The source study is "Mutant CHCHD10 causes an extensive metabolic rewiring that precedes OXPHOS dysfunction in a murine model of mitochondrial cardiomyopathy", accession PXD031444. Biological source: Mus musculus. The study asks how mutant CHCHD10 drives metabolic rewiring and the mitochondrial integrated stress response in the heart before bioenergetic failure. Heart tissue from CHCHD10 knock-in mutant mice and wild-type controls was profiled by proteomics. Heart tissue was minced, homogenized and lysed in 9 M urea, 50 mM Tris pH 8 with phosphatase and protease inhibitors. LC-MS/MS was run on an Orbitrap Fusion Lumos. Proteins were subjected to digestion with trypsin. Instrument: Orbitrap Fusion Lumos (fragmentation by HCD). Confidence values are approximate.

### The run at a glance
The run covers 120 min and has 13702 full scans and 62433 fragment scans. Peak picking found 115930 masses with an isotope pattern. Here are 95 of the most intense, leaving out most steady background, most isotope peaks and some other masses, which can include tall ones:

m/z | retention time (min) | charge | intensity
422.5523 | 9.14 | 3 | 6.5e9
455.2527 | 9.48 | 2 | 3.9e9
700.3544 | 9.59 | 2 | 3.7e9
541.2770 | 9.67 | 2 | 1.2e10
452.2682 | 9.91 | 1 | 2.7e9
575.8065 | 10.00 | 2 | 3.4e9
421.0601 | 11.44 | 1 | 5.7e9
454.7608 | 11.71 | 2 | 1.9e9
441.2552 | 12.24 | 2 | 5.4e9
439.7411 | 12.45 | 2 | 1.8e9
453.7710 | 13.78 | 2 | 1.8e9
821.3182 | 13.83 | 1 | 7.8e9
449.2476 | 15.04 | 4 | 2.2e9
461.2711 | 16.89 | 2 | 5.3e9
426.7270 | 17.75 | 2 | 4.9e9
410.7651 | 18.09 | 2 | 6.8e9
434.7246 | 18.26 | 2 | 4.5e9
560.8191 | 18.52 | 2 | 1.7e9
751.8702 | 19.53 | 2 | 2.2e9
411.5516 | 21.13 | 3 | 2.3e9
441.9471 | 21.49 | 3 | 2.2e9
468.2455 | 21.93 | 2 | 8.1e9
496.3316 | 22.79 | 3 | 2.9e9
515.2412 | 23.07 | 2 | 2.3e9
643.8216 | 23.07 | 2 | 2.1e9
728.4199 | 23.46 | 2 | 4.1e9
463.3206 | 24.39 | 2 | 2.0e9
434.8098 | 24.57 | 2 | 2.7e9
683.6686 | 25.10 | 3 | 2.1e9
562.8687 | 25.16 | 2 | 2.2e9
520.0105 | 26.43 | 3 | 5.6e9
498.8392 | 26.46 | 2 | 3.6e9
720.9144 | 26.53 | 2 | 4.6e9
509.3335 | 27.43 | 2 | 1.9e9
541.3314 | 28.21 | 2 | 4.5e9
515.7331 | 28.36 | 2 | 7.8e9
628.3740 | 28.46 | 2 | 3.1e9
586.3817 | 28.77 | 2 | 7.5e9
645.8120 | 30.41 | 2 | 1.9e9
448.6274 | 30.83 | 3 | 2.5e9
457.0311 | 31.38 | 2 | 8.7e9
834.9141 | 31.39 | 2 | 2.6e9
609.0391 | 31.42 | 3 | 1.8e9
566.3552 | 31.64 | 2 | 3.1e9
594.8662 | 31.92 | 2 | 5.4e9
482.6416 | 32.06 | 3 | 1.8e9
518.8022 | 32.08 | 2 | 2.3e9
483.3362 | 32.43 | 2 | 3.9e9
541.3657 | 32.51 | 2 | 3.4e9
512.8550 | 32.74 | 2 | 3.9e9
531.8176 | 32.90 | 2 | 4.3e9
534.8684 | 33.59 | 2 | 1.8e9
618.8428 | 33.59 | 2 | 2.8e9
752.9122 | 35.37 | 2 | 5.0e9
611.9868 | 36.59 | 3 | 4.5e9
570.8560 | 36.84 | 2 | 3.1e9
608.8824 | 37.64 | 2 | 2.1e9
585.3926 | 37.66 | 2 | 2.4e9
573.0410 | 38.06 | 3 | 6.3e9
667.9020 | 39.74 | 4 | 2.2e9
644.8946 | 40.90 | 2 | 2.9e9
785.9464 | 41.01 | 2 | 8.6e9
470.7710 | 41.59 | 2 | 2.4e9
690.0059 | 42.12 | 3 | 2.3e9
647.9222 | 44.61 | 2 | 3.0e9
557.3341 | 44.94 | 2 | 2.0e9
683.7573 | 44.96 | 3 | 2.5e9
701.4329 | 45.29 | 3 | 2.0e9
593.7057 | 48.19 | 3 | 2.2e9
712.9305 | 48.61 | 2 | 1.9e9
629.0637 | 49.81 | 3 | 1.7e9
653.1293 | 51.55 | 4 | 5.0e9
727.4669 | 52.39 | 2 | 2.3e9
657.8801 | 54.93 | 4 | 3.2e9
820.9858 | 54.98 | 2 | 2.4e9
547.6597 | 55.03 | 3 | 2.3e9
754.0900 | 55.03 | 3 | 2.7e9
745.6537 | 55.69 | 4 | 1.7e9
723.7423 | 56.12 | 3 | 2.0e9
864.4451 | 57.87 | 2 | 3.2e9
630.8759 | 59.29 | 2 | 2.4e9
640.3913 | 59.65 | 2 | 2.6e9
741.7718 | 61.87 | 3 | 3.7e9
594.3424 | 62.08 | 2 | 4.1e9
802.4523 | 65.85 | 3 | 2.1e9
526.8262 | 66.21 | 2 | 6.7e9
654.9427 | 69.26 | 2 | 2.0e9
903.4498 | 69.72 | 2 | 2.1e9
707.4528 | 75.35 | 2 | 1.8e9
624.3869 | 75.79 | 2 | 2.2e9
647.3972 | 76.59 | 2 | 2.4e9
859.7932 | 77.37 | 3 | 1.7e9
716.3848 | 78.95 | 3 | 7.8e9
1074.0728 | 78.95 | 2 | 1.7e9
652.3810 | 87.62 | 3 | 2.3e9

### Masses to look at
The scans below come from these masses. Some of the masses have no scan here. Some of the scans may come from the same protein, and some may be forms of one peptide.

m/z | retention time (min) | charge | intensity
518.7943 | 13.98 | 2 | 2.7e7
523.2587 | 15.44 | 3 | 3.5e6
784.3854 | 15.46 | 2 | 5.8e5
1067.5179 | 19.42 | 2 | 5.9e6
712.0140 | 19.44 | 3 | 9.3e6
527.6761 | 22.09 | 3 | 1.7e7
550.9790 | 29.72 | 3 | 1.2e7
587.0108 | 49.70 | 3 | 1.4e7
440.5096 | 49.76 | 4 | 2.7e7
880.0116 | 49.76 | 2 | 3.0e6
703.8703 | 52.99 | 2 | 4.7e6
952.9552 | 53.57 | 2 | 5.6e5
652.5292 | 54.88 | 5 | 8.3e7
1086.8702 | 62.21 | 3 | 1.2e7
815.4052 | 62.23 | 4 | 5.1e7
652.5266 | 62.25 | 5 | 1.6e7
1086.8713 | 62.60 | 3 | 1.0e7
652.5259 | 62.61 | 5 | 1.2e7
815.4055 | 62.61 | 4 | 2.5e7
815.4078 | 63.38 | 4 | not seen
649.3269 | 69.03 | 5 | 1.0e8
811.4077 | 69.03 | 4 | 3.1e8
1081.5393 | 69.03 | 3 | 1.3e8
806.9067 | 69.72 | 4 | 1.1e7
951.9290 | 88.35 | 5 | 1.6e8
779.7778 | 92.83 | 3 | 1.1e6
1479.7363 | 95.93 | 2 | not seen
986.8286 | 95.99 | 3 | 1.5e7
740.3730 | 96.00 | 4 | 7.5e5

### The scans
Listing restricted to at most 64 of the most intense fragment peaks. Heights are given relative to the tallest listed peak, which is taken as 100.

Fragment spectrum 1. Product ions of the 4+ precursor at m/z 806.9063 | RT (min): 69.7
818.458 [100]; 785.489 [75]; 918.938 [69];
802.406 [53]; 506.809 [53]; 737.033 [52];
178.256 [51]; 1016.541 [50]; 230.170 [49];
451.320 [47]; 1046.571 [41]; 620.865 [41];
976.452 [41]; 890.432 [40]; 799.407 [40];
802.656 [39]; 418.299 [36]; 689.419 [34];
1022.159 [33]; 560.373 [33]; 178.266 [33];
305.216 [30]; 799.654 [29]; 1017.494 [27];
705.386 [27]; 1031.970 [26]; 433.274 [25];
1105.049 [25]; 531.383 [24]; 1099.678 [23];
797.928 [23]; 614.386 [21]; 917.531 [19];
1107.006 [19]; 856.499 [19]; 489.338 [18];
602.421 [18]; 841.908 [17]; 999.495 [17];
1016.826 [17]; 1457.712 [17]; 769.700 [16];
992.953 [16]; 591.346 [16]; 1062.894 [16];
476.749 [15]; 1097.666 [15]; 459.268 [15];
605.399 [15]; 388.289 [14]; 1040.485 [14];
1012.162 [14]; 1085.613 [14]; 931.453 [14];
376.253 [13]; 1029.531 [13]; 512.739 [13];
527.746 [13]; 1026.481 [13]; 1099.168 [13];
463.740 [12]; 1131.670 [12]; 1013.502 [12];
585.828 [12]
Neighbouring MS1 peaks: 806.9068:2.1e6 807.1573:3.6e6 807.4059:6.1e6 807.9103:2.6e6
ID: (+304.21)-ALAEEVEVQDGPND(-18.01)DGEMFMRPGK(+304.21), very low / (+304.21)-ALAEEVEVQDGPNDD(-18.01)GEMFMRPGK(+304.21), very low / (+304.21)-ALAEEVEVQDGPNDDGE(-18.01)MFMRPGK(+304.21), very low
These differ only in where the modification sits.
Source protein: Cytochrome c1, heme protein, mitochondrial (Cyc1, Q9D0M3)
Assigned peaks, assuming the first: 305.22 cleaved tag | 376.25 b1 | 451.32 y1 | 489.34 b2 | 560.37 b3 | 585.83 y7(2+) | 605.40 y3 | 689.42 b4 | 802.41 parent-H2O(4+) | 802.66 parent-NH3(4+) | 818.46 b5 | 841.91 y12(2+) | 890.43 y13(2+) | 917.53 b6 | 918.94 y14(2+) | 976.45 y15(2+) | 1031.97 y16-NH3(2+) | 1040.49 y16(2+) | 1046.57 b7

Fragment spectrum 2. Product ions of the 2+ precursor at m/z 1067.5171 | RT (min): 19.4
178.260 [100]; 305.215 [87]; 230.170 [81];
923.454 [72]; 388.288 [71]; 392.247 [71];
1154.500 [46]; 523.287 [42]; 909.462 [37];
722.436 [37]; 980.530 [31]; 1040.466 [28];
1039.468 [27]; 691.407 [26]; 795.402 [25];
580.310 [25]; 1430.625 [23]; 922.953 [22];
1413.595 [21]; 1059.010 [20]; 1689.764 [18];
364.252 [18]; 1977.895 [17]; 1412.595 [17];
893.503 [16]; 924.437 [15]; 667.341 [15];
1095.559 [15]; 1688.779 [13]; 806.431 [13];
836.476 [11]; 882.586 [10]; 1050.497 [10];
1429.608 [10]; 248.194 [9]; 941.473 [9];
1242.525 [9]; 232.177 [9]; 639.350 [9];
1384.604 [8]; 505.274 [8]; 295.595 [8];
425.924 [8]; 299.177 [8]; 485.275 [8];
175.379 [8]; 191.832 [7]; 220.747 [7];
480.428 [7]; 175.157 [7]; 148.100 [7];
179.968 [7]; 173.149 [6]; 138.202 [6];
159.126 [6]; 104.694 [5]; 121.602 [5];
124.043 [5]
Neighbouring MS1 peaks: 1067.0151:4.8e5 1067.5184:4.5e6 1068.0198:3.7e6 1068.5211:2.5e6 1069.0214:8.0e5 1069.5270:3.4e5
ID: (+304.21)-SMGSQEDDSGNK(+304.21)PSS, high
Source protein: COP9 signalosome complex subunit 3 (Cops3, O88543)
Assigned peaks: 305.22 cleaved tag | 364.25 a1 | 392.25 b1 | 505.27 b2-H2O | 523.29 b2 | 580.31 b3 | 639.35 a4 | 667.34 b4 | 691.41 int(SGNK(+304.21)) | 722.44 y4 | 795.40 b5 | 836.48 y5 | 893.50 y6 | 922.95 b12(2+) | 924.44 b6 | 980.53 y7 | 1039.47 b7 | 1040.47 b7 isotope | 1059.01 parent-NH3(2+) | 1095.56 y8 | 1154.50 b8 | 1384.60 a11 | 1412.60 b11 | 1413.60 b11 isotope

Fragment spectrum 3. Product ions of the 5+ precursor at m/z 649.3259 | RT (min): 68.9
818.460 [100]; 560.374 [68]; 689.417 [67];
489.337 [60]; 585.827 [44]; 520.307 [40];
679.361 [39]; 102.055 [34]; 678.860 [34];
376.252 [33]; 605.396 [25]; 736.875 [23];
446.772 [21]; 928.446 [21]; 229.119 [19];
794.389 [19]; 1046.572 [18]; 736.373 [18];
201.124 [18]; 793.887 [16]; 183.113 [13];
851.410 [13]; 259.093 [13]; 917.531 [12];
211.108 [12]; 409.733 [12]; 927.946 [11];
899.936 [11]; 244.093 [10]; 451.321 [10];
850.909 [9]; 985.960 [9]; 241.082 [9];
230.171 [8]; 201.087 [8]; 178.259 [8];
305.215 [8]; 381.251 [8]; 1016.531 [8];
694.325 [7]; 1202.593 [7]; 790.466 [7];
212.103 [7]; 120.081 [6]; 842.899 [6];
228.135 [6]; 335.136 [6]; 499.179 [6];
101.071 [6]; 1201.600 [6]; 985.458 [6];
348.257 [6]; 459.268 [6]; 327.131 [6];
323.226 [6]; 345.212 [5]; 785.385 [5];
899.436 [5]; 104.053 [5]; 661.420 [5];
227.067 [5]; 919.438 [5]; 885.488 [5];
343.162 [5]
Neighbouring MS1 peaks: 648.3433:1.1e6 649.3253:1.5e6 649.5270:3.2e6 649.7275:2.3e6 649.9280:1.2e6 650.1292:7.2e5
ID: (+304.21)-ALAEEVEVQDGPNDDGEMFMRPGK(+304.21), high
Source protein: Cytochrome c1, heme protein, mitochondrial (Cyc1, Q9D0M3)
Assigned peaks: 101.07 immonium Q | 102.06 immonium E | 104.05 immonium M | 120.08 immonium F | 201.09 int(AE) | 201.12 int(EV-CO) | 211.11 int(EV-H2O) | 212.10 int(PN) | 228.14 int(VQ) | 229.12 int(EV) | 241.08 int(EE-H2O) | 244.09 int(QD) | 259.09 int(EE) | 305.22 cleaved tag | 327.13 int(PND) | 343.16 int(VQD) | 348.26 a1 | 376.25 b1 | 381.25 y4(2+) | 446.77 y5(2+) | 451.32 y1 | 489.34 b2 | 499.18 int(PNDDG) | 520.31 y6(2+) | 560.37 b3 | 585.83 y7(2+) | 605.40 y3 | 661.42 a4 | 678.86 y9(2+) | 679.36 y9(2+) isotope | 689.42 b4 | 736.37 y10(2+) | 736.88 y10(2+) isotope | 790.47 a5 | 793.89 y11(2+) | 794.39 y11(2+) isotope | 818.46 b5 | 850.91 y12(2+) | 851.41 y12(2+) isotope | 899.44 y13(2+) | 899.94 y13(2+) isotope | 917.53 b6 | 919.44 y14-NH3(2+) | 927.95 y14(2+) | 928.45 y14(2+) isotope | 985.46 y15(2+) | 985.96 y15(2+) isotope | 1046.57 b7

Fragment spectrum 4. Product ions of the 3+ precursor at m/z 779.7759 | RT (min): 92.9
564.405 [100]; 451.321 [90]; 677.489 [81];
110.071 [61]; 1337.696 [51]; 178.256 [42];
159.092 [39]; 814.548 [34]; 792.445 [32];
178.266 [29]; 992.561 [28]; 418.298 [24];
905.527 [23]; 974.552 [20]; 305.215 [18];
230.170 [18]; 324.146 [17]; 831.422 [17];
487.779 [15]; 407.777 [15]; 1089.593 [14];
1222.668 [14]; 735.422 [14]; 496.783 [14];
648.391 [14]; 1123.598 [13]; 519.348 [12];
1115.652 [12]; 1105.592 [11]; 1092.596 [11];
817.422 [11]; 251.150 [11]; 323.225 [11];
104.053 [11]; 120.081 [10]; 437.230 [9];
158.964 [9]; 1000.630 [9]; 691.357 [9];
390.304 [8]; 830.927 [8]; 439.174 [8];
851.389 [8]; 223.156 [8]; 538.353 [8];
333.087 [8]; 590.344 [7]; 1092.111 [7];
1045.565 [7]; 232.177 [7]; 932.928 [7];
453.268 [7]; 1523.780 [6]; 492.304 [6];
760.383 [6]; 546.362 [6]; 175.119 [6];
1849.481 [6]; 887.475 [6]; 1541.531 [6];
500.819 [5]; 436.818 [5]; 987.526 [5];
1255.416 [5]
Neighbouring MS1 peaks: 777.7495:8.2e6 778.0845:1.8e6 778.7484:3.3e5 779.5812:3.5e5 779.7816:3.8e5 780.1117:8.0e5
ID: (+304.21)-LTESGLSMVDWHLIK(+304.21), high
Source protein: Heme A synthase COX15 (Cox15, Q8BJ03)
Assigned peaks: 104.05 immonium M | 110.07 immonium H | 159.09 immonium W | 223.16 int(HL-CO) | 251.15 int(HL) | 305.22 cleaved tag | 324.15 int(WH) | 390.30 a1 | 407.78 y4(2+) | 418.30 b1 | 437.23 int(WHL) | 439.17 int(DWH) | 451.32 y1 | 492.30 y5-NH3(2+) | 500.82 y5(2+) | 519.35 b2 | 564.41 y2 | 648.39 b3 | 677.49 y3 | 735.42 b4 | 792.45 b5 | 814.55 y4 | 830.93 b12(2+) | 905.53 b6 | 974.55 b7-H2O | 992.56 b7 | 1000.63 y5 | 1105.59 b8-H2O | 1115.65 y6 | 1123.60 b8 | 1222.67 b9 | 1337.70 b10 | 1523.78 b11

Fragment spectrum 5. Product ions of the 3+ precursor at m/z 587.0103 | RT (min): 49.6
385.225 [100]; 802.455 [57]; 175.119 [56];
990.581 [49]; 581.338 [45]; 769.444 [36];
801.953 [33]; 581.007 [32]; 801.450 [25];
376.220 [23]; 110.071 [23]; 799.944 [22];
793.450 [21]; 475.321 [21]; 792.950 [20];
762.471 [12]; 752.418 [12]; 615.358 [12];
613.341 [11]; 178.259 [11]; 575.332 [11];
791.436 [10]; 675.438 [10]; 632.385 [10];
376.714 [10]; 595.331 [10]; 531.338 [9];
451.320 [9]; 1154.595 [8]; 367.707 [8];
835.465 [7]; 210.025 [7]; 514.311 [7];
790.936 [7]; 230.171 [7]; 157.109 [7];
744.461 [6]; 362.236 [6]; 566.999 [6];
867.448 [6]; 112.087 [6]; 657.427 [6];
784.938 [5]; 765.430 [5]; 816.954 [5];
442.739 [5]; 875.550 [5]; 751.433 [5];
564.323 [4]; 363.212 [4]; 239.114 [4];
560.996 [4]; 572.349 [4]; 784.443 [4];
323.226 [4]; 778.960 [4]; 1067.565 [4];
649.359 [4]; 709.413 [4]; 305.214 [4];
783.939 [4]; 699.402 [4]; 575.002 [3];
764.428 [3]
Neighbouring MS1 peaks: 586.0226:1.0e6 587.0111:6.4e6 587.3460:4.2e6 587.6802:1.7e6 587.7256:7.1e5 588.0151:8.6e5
ID: (+304.21)-GLLSSLDHTSIRR, high
Source protein: Cytochrome c1, heme protein, mitochondrial (Cyc1, Q9D0M3)
Assigned peaks: 110.07 immonium H | 112.09 immonium R-NH3 | 157.11 y1-H2O | 175.12 y1 | 239.11 int(HT) | 305.21 cleaved tag | 362.24 b1 | 376.22 y6-H2O(2+) | 376.71 y6-NH3(2+) | 385.23 y6(2+) | 442.74 y7(2+) | 475.32 b2 | 514.31 y4-NH3 | 531.34 y4 | 564.32 b8(2+) | 581.01 parent-H2O(3+) | 581.34 parent-NH3(3+) | 615.36 y5-NH3 | 632.39 y5 | 649.36 b10-H2O(2+) | 657.43 b4-H2O | 675.44 b4 | 699.40 y12(2+) | 744.46 b5-H2O | 751.43 y6-H2O | 752.42 y6-NH3 | 762.47 b5 | 769.44 y6 | 784.44 b12-NH3(2+) | 792.95 b12(2+) | 793.45 b12(2+) isotope | 867.45 y7-NH3 | 875.55 b6 | 990.58 b7 | 1067.57 y9-NH3 | 1154.60 y10-NH3

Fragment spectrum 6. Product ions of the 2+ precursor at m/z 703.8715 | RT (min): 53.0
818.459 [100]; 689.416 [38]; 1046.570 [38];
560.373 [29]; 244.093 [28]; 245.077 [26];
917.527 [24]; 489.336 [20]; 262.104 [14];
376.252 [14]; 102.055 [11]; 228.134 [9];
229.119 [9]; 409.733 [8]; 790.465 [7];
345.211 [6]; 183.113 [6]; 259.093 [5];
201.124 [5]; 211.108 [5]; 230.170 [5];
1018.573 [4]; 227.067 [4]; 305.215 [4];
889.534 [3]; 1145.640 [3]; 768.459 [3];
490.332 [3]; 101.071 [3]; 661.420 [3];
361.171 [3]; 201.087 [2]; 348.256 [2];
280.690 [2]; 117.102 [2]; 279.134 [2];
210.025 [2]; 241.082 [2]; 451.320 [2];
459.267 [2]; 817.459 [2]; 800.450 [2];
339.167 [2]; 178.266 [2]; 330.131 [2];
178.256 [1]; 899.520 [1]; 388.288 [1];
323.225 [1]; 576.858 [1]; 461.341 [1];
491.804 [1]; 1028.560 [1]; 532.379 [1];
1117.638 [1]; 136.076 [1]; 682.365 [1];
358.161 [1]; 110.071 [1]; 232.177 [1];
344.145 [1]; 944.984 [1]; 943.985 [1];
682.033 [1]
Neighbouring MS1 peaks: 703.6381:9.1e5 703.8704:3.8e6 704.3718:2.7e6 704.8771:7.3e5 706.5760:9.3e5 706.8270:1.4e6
Compared with scan 3, the neutral mass is about 1835.86 Da lighter. The peaks in common include scan 3's b1, b2, b3, b4, b5, b6 and b7.
ID: (+304.21)-ALAEEVEVQD, high
Source protein: Cytochrome c1, heme protein, mitochondrial (Cyc1, Q9D0M3)
Assigned peaks: 101.07 immonium Q | 102.06 immonium E | 201.09 int(AE) | 201.12 int(EV-CO) | 211.11 int(EV-H2O) | 228.13 int(VQ) | 229.12 int(EV) | 241.08 int(EE-H2O) | 244.09 y2-H2O | 245.08 y2-NH3 | 259.09 int(EE) | 262.10 y2 | 305.22 cleaved tag | 330.13 int(AEE) | 344.15 y3-NH3 | 348.26 a1 | 358.16 int(EEV) | 361.17 y3 | 376.25 b1 | 461.34 a2 | 489.34 b2 | 532.38 a3 | 560.37 b3 | 661.42 a4 | 689.42 b4 | 790.47 a5 | 800.45 b5-H2O | 818.46 b5 | 889.53 a6 | 899.52 b6-H2O | 917.53 b6 | 1018.57 a7 | 1028.56 b7-H2O | 1046.57 b7 | 1117.64 a8 | 1145.64 b8

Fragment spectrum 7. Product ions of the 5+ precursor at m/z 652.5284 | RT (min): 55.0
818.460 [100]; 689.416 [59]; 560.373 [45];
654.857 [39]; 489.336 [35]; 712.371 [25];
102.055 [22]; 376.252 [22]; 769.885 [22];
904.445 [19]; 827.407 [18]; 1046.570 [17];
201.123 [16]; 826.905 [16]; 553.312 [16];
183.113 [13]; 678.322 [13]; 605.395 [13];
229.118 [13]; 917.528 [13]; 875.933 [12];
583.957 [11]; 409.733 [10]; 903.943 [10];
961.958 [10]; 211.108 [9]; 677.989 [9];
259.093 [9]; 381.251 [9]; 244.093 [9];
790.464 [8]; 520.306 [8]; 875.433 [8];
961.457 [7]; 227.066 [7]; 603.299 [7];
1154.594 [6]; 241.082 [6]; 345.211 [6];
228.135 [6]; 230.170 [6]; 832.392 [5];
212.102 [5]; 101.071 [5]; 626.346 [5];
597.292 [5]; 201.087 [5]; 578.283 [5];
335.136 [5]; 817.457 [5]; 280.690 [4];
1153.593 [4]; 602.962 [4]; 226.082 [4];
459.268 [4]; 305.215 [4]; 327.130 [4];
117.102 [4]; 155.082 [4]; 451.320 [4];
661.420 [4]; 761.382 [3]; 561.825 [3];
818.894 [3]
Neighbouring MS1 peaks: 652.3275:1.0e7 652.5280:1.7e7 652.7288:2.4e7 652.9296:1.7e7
Relative to scan 3, the neutral mass is about 16.01 Da heavier. The peaks in common include that scan's b4, b5, b6, b7, y1, y3, y4(2+) and y6(2+).
ID: (+304.21)-ALAEEVEVQDGPNDDGEM(+15.99)FMRPGK(+304.21), medium / (+304.21)-ALAEEVEVQDGPNDDGEMFM(+15.99)RPGK(+304.21), very low
These differ only in where the modification sits.
Source protein: Cytochrome c1, heme protein, mitochondrial (Cyc1, Q9D0M3)
Assigned peaks, assuming the first: 101.07 immonium Q | 102.06 immonium E | 155.08 int(GP) | 201.09 int(AE) | 201.12 int(EV-CO) | 211.11 int(EV-H2O) | 212.10 int(PN) | 228.14 int(VQ) | 229.12 int(EV) | 241.08 int(EE-H2O) | 244.09 int(QD) | 259.09 int(EE) | 305.22 cleaved tag | 327.13 int(PND) | 376.25 b1 | 381.25 y4(2+) | 451.32 y1 | 489.34 b2 | 520.31 y6(2+) | 560.37 b3 | 605.40 y3 | 661.42 a4 | 689.42 b4 | 790.46 a5 | 818.46 b5 | 917.53 b6 | 1046.57 b7

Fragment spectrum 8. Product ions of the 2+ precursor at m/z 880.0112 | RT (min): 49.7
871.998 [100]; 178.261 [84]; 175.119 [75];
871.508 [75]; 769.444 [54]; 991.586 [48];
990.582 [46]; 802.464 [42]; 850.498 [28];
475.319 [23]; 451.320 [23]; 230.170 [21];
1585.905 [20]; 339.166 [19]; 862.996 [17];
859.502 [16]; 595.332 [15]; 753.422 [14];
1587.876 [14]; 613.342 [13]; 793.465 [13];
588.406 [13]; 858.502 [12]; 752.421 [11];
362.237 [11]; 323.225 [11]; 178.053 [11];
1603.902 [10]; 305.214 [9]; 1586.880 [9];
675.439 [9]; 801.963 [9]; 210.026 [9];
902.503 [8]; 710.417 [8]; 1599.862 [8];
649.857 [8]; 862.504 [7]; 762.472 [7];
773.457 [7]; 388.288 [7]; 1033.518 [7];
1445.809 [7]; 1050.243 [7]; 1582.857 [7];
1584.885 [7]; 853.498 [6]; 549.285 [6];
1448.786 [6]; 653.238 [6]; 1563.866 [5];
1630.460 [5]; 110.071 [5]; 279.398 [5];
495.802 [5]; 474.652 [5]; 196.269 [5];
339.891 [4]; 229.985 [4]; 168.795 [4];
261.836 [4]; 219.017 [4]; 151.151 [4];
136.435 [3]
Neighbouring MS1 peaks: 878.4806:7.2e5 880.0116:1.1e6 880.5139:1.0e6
The same neutral mass as scan 5, at another charge and at about the same time. The peaks in common include scan 5's b1, b2, b4, b5, b7, y1 and y6.
ID: (+304.21)-GLLSSLDHTSIRR, high
Source protein: Cytochrome c1, heme protein, mitochondrial (Cyc1, Q9D0M3)
Assigned peaks: 110.07 immonium H | 175.12 y1 | 305.21 cleaved tag | 362.24 b1 | 475.32 b2 | 588.41 b3 | 675.44 b4 | 752.42 y6-NH3 | 762.47 b5 | 769.44 y6 | 990.58 b7 | 991.59 b7 isotope

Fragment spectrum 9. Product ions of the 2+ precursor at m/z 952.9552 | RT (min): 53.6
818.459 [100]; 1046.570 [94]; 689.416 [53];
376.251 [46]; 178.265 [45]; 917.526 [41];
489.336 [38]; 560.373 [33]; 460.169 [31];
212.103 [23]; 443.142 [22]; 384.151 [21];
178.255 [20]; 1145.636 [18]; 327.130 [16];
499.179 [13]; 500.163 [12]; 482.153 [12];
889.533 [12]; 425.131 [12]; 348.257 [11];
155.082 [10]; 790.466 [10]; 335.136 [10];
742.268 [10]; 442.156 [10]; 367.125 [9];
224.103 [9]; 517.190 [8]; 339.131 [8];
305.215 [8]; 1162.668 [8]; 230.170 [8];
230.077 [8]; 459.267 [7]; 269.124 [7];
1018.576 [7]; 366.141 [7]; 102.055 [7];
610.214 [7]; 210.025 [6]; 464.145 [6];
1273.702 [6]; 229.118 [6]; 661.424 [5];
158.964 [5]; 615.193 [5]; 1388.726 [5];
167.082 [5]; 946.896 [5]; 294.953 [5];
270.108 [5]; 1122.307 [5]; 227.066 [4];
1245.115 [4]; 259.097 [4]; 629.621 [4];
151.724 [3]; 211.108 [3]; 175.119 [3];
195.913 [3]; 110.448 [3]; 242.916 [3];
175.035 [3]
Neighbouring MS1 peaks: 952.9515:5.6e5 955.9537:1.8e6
Relative to scan 6, this peptide measures about 498.17 Da heavier. Recurring here: scan 6's b1, b2, b3, b4, b5, b6, b7 and b8.
ID: (+304.21)-ALAEEVEVQDGPNDD, high
Source protein: Cytochrome c1, heme protein, mitochondrial (Cyc1, Q9D0M3)
Assigned peaks: 102.06 immonium E | 155.08 int(GP) | 211.11 int(EV-H2O) | 212.10 int(PN) | 229.12 int(EV) | 230.08 int(ND) | 269.12 int(GPN) | 270.11 int(DGP) | 305.22 cleaved tag | 327.13 int(PND) | 348.26 a1 | 376.25 b1 | 384.15 int(DGPN) | 442.16 y4-H2O | 443.14 y4-NH3 | 460.17 y4 | 489.34 b2 | 499.18 y5-H2O | 500.16 y5-NH3 | 517.19 y5 | 560.37 b3 | 615.19 y6-NH3 | 661.42 a4 | 689.42 b4 | 742.27 y7-H2O | 790.47 a5 | 818.46 b5 | 889.53 a6 | 917.53 b6 | 1018.58 a7 | 1046.57 b7 | 1145.64 b8 | 1273.70 b9 | 1388.73 b10

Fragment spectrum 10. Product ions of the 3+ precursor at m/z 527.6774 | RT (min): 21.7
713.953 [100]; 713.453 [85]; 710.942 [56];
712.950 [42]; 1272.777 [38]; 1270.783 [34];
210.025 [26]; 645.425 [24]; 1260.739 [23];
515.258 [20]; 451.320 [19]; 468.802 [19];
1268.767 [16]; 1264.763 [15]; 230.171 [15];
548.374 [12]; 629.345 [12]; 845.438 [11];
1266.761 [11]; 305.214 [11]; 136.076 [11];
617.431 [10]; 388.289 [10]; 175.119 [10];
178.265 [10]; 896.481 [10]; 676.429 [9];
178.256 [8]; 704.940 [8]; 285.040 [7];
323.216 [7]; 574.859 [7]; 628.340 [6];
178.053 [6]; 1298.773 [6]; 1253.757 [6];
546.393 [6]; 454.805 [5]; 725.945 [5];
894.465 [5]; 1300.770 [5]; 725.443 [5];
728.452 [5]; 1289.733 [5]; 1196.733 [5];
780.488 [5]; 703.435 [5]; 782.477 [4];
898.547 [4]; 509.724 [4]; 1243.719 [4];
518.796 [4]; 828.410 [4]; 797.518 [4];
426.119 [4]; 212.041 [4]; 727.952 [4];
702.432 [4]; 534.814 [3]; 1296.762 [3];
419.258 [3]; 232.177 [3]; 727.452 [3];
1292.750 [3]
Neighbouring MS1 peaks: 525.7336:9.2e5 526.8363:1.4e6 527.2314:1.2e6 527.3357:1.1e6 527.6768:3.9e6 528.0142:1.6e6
ID: K(+304.21)LAYRPPK(+304.21), medium / (+304.21)-KLAYRPPK(+304.21), very low
These differ only in where the modification sits.
Source protein: Cytochrome c1, heme protein, mitochondrial (Cyc1, Q9D0M3)
Assigned peaks, assuming the first: 136.08 immonium Y | 305.21 cleaved tag | 323.22 y3(2+) | 451.32 y1 | 468.80 b5(2+) | 546.39 b2 | 548.37 y2 | 574.86 y7(2+) | 617.43 b3 | 645.43 y3 | 780.49 b4

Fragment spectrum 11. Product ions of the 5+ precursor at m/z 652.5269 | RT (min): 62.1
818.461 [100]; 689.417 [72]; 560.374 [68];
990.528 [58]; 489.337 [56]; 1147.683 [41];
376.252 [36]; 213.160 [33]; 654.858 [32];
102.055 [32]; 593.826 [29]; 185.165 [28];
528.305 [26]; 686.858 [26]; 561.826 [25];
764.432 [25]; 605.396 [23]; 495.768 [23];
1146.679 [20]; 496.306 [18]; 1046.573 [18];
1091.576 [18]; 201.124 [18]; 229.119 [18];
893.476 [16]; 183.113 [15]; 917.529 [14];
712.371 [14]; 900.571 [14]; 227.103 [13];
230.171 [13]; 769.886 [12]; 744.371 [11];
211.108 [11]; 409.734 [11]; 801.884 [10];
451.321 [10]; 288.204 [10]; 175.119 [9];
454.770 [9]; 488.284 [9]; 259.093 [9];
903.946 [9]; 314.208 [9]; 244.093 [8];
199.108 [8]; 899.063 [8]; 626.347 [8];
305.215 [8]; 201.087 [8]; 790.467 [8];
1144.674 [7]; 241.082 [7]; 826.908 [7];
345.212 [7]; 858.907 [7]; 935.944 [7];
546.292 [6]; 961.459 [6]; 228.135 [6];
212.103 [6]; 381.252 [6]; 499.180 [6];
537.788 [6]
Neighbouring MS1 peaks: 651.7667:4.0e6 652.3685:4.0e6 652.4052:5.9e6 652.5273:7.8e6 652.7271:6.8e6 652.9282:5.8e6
Against scan 3, this peptide measures about 16.00 Da heavier. Shared peaks include that scan's b3, b4, b5, b6, b7, y1, y3 and y4(2+). Shifted by that mass, divided by the ion's charge: scan 3's y5(2+) to 454.77, y6(2+) to 528.31, y7(2+) to 593.83, y9(2+) to 686.86, y10(2+) to 744.37.
ID: (+304.21)-ALAEEVEVQDGPNDDGEMFM(+15.99)RPGK(+304.21), fairly high
Source protein: Cytochrome c1, heme protein, mitochondrial (Cyc1, Q9D0M3)
Assigned peaks: 102.06 immonium E | 201.09 int(AE) | 201.12 int(EV-CO) | 211.11 int(EV-H2O) | 212.10 int(PN) | 228.14 int(VQ) | 229.12 int(EV) | 241.08 int(EE-H2O) | 244.09 int(QD) | 259.09 int(EE) | 305.22 cleaved tag | 376.25 b1 | 381.25 y4(2+) | 451.32 y1 | 454.77 y5(2+) | 489.34 b2 | 496.31 y6-CH4SO(2+) | 499.18 int(PNDDG) | 528.31 y6(2+) | 560.37 b3 | 561.83 y7-CH4SO(2+) | 593.83 y7(2+) | 605.40 y3 | 654.86 y9-CH4SO(2+) | 686.86 y9(2+) | 689.42 b4 | 712.37 y10-CH4SO(2+) | 744.37 y10(2+) | 769.89 y11-CH4SO(2+) | 790.47 a5 | 801.88 y11(2+) | 818.46 b5 | 826.91 y12-CH4SO(2+) | 858.91 y12(2+) | 903.95 y14-CH4SO(2+) | 917.53 b6 | 935.94 y14(2+) | 1046.57 b7

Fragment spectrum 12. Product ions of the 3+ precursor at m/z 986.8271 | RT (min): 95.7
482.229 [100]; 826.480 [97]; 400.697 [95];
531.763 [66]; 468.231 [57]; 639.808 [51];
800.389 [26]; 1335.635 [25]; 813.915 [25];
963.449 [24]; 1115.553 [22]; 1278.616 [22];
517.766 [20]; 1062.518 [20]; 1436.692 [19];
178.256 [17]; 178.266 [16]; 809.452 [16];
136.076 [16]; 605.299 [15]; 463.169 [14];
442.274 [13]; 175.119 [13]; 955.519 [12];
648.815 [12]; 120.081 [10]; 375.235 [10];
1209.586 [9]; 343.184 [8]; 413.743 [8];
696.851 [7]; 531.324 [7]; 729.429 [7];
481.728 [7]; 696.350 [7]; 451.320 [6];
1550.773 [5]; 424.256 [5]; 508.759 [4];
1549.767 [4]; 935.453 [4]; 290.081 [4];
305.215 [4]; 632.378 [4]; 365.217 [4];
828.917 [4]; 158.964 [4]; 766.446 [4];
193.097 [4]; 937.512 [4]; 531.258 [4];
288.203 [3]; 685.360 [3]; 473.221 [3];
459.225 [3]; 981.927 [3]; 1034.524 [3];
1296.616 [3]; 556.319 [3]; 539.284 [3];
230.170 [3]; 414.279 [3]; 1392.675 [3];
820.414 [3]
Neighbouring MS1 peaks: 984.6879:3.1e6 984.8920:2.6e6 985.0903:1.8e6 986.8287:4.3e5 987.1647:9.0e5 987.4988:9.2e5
ID: (+304.21)-HGGEDYVFSLLTGYC(+57.02)EPPTGVSLR, high
Source protein: Cytochrome c1, heme protein, mitochondrial (Cyc1, Q9D0M3)
Assigned peaks: 120.08 immonium F | 136.08 immonium Y | 175.12 y1 | 288.20 y2 | 290.08 int(C(+57.02)E) | 305.22 cleaved tag | 343.18 b4(2+) | 365.22 y7(2+) | 375.24 y3 | 400.70 b5(2+) | 413.74 y8(2+) | 414.28 a1 | 442.27 b1 | 473.22 b6-H2O(2+) | 482.23 b6(2+) | 531.32 y5 | 531.76 b7(2+) | 539.28 int(PPTGVS) | 556.32 b3 | 605.30 b8(2+) | 632.38 y6 | 639.81 y11(2+) | 648.82 b9(2+) | 685.36 b4 | 696.35 b10-H2O(2+) | 696.85 b10-H2O(2+) isotope | 729.43 y7 | 800.39 b5 | 809.45 y8-NH3 | 826.48 y8 | 935.45 a6 | 937.51 y9-H2O | 955.52 y9 | 963.45 b6 | 1034.52 a7 | 1062.52 b7 | 1115.55 y10 | 1209.59 b8 | 1278.62 y11 | 1296.62 b9 | 1335.64 y12 | 1392.68 b23(2+) | 1436.69 y13 | 1549.77 y14 | 1550.77 y14 isotope

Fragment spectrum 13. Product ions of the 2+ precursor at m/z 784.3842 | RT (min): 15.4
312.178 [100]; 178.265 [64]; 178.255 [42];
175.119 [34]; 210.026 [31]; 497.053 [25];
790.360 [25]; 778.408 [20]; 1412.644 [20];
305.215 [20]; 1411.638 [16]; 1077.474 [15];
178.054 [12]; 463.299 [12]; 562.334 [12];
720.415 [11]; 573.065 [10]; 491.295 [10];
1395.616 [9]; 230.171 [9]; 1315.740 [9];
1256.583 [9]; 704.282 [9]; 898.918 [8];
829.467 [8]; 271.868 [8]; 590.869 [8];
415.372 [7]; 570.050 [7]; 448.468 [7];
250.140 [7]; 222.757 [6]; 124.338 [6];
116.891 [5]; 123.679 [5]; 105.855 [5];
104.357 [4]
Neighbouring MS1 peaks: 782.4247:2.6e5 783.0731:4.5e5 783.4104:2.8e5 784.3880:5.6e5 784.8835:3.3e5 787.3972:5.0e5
ID: (+304.21)-WASEPEHDHR, high
Source protein: Cytochrome c1, heme protein, mitochondrial (Cyc1, Q9D0M3)
Assigned peaks: 175.12 y1 | 305.22 cleaved tag | 312.18 y2 | 463.30 a1 | 491.30 b1 | 562.33 b2 | 778.41 b4 | 790.36 y6 | 1077.47 y9 | 1256.58 b8

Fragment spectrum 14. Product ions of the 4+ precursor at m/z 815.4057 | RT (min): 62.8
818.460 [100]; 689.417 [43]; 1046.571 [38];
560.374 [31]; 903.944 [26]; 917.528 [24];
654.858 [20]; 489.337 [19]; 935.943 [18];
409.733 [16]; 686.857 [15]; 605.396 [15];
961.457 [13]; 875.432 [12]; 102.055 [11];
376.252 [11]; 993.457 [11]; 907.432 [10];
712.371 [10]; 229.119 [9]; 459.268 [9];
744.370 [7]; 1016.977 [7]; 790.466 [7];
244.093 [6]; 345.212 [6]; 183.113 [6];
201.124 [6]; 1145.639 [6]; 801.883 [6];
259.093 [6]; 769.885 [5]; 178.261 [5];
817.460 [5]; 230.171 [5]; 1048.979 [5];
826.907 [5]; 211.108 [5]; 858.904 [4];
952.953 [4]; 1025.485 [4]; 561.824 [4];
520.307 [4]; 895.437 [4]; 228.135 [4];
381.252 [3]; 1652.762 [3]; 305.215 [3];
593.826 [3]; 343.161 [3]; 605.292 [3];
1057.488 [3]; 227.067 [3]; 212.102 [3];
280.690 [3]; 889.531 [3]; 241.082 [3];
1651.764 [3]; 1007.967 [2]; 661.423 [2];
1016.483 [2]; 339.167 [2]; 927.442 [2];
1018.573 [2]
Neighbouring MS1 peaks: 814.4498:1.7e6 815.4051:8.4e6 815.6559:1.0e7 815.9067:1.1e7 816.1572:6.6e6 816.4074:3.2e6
The same neutral mass as scan 11, at another charge. A modification may sit on another residue here, which would move the fragments between the two sites. Recurring here: that scan's y3, y4(2+), y7(2+), y9(2+), y10(2+), y11(2+), y12(2+) and y14(2+).
ID: (+304.21)-ALAEEVEVQDGPNDDGEM(+15.99)FMRPGK(+304.21), fairly high / (+304.21)-ALAEEVEVQDGPNDDGEMFM(+15.99)RPGK(+304.21), very low
These differ only in where the modification sits.
Source protein: Cytochrome c1, heme protein, mitochondrial (Cyc1, Q9D0M3)
Assigned peaks, assuming the first: 102.06 immonium E | 201.12 int(EV-CO) | 211.11 int(EV-H2O) | 212.10 int(PN) | 228.14 int(VQ) | 229.12 int(EV) | 241.08 int(EE-H2O) | 244.09 int(QD) | 259.09 int(EE) | 305.22 cleaved tag | 343.16 int(VQD) | 376.25 b1 | 381.25 y4(2+) | 489.34 b2 | 520.31 y6(2+) | 560.37 b3 | 561.82 y7-CH4SO(2+) | 593.83 y7(2+) | 605.29 y13(3+) | 605.40 y3 | 654.86 y9-CH4SO(2+) | 661.42 a4 | 686.86 y9(2+) | 689.42 b4 | 712.37 y10-CH4SO(2+) | 744.37 y10(2+) | 769.89 y11-CH4SO(2+) | 790.47 a5 | 801.88 y11(2+) | 818.46 b5 | 826.91 y12-CH4SO(2+) | 858.90 y12(2+) | 875.43 y13-CH4SO(2+) | 889.53 a6 | 903.94 y14-CH4SO(2+) | 907.43 y13(2+) | 917.53 b6 | 935.94 y14(2+) | 961.46 y15-CH4SO(2+) | 993.46 y15(2+) | 1018.57 a7 | 1025.49 y16-CH4SO(2+) | 1046.57 b7 | 1048.98 y16-NH3(2+) | 1057.49 y16(2+) | 1145.64 b8

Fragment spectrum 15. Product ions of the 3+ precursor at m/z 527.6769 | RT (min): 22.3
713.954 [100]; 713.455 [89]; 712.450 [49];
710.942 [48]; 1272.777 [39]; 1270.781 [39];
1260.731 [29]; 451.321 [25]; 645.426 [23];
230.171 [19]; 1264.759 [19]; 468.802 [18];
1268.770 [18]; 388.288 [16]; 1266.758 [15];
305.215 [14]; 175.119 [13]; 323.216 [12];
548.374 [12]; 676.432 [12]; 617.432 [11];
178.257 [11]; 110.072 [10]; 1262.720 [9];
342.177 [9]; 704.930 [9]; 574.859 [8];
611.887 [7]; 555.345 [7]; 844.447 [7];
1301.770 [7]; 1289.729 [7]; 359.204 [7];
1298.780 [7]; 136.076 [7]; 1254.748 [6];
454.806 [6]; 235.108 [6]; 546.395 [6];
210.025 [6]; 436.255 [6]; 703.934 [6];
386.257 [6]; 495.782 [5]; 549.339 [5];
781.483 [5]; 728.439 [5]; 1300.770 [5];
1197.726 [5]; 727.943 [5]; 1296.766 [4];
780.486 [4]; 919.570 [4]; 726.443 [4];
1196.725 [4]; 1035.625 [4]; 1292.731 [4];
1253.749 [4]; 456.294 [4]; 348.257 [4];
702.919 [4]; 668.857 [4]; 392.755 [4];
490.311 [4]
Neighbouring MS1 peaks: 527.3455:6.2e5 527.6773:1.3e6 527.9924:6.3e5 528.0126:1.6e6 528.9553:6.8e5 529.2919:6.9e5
ID: (+304.21)-KLAYRPPK(+304.21), low / K(+304.21)LAYRPPK(+304.21), low
These differ only in where the modification sits.
Source protein: Cytochrome c1, heme protein, mitochondrial (Cyc1, Q9D0M3)
Assigned peaks, assuming the first: 136.08 immonium Y | 305.22 cleaved tag | 323.22 y3(2+) | 392.76 y4-NH3(2+) | 451.32 y1 | 468.80 b5(2+) | 546.40 b2 | 548.37 y2 | 574.86 y7(2+) | 617.43 b3 | 645.43 y3 | 780.49 b4 | 919.57 b5-NH3 | 1035.63 y6

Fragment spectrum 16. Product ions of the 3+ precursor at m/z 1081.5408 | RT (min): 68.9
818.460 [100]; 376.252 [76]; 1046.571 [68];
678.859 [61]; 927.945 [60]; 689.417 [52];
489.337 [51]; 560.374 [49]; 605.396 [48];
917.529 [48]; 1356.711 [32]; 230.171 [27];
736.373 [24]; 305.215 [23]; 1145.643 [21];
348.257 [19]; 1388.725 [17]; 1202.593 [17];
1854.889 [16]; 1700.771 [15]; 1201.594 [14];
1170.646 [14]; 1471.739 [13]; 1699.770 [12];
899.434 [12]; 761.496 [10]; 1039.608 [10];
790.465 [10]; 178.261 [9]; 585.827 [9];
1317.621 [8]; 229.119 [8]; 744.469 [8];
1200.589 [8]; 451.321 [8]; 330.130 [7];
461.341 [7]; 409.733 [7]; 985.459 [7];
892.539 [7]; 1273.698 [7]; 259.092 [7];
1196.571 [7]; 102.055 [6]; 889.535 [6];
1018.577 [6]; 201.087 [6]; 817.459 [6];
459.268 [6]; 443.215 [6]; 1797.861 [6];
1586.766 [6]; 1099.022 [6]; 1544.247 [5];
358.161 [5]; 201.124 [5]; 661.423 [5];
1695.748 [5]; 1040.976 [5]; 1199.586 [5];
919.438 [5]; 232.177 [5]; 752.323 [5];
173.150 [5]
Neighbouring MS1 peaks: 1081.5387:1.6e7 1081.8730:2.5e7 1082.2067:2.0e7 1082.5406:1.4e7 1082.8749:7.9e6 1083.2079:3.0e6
Same neutral mass as scan 3, in a different charge state and at about the same time. The peaks in common include that scan's y1, y3, y7(2+), y9(2+), y10(2+), y13(2+), y14(2+) and y15(2+).
ID: (+304.21)-ALAEEVEVQDGPNDDGEMFMRPGK(+304.21), high
Source protein: Cytochrome c1, heme protein, mitochondrial (Cyc1, Q9D0M3)
Assigned peaks: 102.06 immonium E | 201.09 int(AE) | 201.12 int(EV-CO) | 229.12 int(EV) | 259.09 int(EE) | 305.22 cleaved tag | 330.13 int(AEE) | 348.26 a1 | 358.16 int(EEV) | 376.25 b1 | 443.22 int(LAEE) | 451.32 y1 | 461.34 a2 | 489.34 b2 | 560.37 b3 | 585.83 y7(2+) | 605.40 y3 | 661.42 a4 | 678.86 y9(2+) | 689.42 b4 | 736.37 y10(2+) | 744.47 y4-NH3 | 761.50 y4 | 790.47 a5 | 818.46 b5 | 889.54 a6 | 892.54 y5 | 899.43 y13(2+) | 917.53 b6 | 919.44 y14-NH3(2+) | 927.95 y14(2+) | 985.46 y15(2+) | 1018.58 a7 | 1039.61 y6 | 1040.98 y16-NH3(2+) | 1046.57 b7 | 1099.02 y17(2+) | 1145.64 b8 | 1170.65 y7 | 1273.70 b9 | 1356.71 y9 | 1388.73 b10 | 1471.74 y10 | 1586.77 y11 | 1797.86 y13 | 1854.89 y14

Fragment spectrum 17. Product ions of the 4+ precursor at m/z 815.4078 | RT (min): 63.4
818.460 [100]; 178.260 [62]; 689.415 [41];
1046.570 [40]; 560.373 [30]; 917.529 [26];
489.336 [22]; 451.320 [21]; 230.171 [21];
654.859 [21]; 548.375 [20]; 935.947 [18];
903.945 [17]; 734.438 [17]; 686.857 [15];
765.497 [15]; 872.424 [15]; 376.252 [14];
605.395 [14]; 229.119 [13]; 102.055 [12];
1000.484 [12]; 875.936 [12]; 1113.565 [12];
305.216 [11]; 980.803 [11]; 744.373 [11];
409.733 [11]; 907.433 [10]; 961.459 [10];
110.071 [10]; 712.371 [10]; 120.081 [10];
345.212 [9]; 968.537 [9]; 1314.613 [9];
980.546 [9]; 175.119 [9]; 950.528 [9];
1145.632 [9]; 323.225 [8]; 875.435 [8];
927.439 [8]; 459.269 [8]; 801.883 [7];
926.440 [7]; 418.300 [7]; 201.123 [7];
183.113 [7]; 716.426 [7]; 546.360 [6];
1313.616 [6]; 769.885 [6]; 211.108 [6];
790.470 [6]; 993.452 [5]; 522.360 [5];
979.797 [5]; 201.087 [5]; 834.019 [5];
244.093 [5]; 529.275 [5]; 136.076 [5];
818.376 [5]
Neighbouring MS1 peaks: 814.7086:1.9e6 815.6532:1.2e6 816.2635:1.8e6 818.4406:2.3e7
The same neutral mass as scan 11, at another charge. Shared peaks include scan 11's b6, b7, y1, y3, y9(2+), y10(2+), y11(2+) and y14(2+).
ID: (+304.21)-ALAEEVEVQDGPNDDGEMFM(+15.99)RPGK(+304.21), low / (+304.21)-ALAEEVEVQDGPNDDGEM(+15.99)FMRPGK(+304.21), low
These differ only in where the modification sits.
Source protein: Cytochrome c1, heme protein, mitochondrial (Cyc1, Q9D0M3)
Assigned peaks, assuming the first: 102.06 immonium E | 120.08 immonium F | 201.09 int(AE) | 201.12 int(EV-CO) | 211.11 int(EV-H2O) | 229.12 int(EV) | 244.09 int(QD) | 305.22 cleaved tag | 376.25 b1 | 451.32 y1 | 489.34 b2 | 560.37 b3 | 605.40 y3 | 654.86 y9-CH4SO(2+) | 686.86 y9(2+) | 689.42 b4 | 712.37 y10-CH4SO(2+) | 744.37 y10(2+) | 769.89 y11-CH4SO(2+) | 790.47 a5 | 801.88 y11(2+) | 818.46 b5 | 875.44 y13-CH4SO(2+) | 875.94 y13-CH4SO(2+) isotope | 903.95 y14-CH4SO(2+) | 907.43 y13(2+) | 917.53 b6 | 935.95 y14(2+) | 961.46 y15-CH4SO(2+) | 993.45 y15(2+) | 1046.57 b7 | 1145.63 b8

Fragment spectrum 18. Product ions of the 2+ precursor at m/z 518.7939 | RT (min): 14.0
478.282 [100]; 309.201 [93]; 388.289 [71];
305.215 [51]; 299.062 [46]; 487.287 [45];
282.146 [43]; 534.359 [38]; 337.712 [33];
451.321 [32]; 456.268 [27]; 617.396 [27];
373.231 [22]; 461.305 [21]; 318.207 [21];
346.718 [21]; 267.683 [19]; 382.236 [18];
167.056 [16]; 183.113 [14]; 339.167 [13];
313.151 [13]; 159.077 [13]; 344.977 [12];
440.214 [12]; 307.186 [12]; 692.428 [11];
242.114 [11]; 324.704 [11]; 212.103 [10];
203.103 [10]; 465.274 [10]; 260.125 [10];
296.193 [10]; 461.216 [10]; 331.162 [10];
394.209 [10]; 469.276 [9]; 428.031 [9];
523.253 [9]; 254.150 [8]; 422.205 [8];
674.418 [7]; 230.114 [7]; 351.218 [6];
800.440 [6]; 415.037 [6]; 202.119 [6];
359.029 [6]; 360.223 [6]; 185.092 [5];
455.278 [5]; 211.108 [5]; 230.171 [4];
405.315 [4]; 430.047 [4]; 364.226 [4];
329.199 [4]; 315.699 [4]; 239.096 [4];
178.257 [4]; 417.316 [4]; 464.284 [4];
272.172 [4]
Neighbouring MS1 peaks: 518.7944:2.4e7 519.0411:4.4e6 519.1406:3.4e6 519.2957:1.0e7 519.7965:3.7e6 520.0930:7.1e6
ID: unidentified

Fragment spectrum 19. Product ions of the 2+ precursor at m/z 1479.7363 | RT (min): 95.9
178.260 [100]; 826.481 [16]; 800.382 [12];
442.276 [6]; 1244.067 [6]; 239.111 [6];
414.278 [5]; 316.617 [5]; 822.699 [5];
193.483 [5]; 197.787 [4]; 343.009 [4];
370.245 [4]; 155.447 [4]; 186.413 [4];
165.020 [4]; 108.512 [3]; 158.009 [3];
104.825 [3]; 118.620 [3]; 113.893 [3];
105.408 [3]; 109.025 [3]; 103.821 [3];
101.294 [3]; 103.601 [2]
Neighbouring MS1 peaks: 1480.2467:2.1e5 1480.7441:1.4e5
Same neutral mass as scan 12, in a different charge state and at about the same time. Recurring here: that scan's b1, b5 and y8.
ID: (+304.21)-HGGEDYVFSLLTGYC(+57.02)EPPTGVSLR, low
Source protein: Cytochrome c1, heme protein, mitochondrial (Cyc1, Q9D0M3), if the peptide is right
Assigned peaks: 414.28 a1 | 442.28 b1 | 800.38 b5 | 826.48 y8

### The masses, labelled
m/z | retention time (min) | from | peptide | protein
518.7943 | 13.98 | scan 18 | unlabelled | -
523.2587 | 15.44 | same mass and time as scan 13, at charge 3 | (+304.21)-WASEPEHDHR | Cyc1
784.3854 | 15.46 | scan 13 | (+304.21)-WASEPEHDHR | Cyc1
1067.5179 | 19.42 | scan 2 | (+304.21)-SMGSQEDDSGNK(+304.21)PSS | Cops3
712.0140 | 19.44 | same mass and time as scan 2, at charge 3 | (+304.21)-SMGSQEDDSGNK(+304.21)PSS | Cops3
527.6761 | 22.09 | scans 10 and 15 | K(+304.21)LAYRPPK(+304.21) (site uncertain) | Cyc1
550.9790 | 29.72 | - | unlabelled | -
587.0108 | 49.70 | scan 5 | (+304.21)-GLLSSLDHTSIRR | Cyc1
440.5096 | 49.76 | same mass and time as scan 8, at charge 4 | (+304.21)-GLLSSLDHTSIRR | Cyc1
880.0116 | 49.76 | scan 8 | (+304.21)-GLLSSLDHTSIRR | Cyc1
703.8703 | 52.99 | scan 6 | (+304.21)-ALAEEVEVQD | Cyc1
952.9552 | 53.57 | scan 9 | (+304.21)-ALAEEVEVQDGPNDD | Cyc1
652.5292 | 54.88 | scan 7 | (+304.21)-ALAEEVEVQDGPNDDGEM(+15.99)FMRPGK(+304.21) (site uncertain) | Cyc1
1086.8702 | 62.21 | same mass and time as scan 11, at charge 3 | (+304.21)-ALAEEVEVQDGPNDDGEMFM(+15.99)RPGK(+304.21) | Cyc1
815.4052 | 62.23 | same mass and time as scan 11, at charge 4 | (+304.21)-ALAEEVEVQDGPNDDGEMFM(+15.99)RPGK(+304.21) | Cyc1
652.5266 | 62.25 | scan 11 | (+304.21)-ALAEEVEVQDGPNDDGEMFM(+15.99)RPGK(+304.21) | Cyc1
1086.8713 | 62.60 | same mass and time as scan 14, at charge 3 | (+304.21)-ALAEEVEVQDGPNDDGEM(+15.99)FMRPGK(+304.21) (site uncertain) | Cyc1
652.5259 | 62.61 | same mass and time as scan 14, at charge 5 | (+304.21)-ALAEEVEVQDGPNDDGEM(+15.99)FMRPGK(+304.21) (site uncertain) | Cyc1
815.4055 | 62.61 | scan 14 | (+304.21)-ALAEEVEVQDGPNDDGEM(+15.99)FMRPGK(+304.21) (site uncertain) | Cyc1
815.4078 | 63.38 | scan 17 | (+304.21)-ALAEEVEVQDGPNDDGEMFM(+15.99)RPGK(+304.21) (site uncertain) | Cyc1
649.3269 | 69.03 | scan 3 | (+304.21)-ALAEEVEVQDGPNDDGEMFMRPGK(+304.21) | Cyc1
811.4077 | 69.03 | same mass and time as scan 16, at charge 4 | (+304.21)-ALAEEVEVQDGPNDDGEMFMRPGK(+304.21) | Cyc1
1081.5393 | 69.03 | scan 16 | (+304.21)-ALAEEVEVQDGPNDDGEMFMRPGK(+304.21) | Cyc1
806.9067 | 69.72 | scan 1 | (+304.21)-ALAEEVEVQDGPND(-18.01)DGEMFMRPGK(+304.21) (site uncertain) | Cyc1
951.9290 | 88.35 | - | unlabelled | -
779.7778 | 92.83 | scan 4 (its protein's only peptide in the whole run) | (+304.21)-LTESGLSMVDWHLIK(+304.21) | Cox15 (rests on one peptide)
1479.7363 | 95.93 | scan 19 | (+304.21)-HGGEDYVFSLLTGYC(+57.02)EPPTGVSLR (uncertain) | Cyc1, if the peptide is right
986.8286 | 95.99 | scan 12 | (+304.21)-HGGEDYVFSLLTGYC(+57.02)EPPTGVSLR | Cyc1
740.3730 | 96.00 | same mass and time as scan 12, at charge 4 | (+304.21)-HGGEDYVFSLLTGYC(+57.02)EPPTGVSLR | Cyc1

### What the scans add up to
- Scans 1, 3, 5, 6, 7, 8, 9, 10, 11, 12, 13, 14, 15, 16 and 17: 7 peptides of Cytochrome c1, heme protein, mitochondrial (Cyc1, Q9D0M3). These scans cover residues 100-112, 147-170, 205-228, 276-285 and 318-325 of its 325 residues. Scan 19 may belong here too.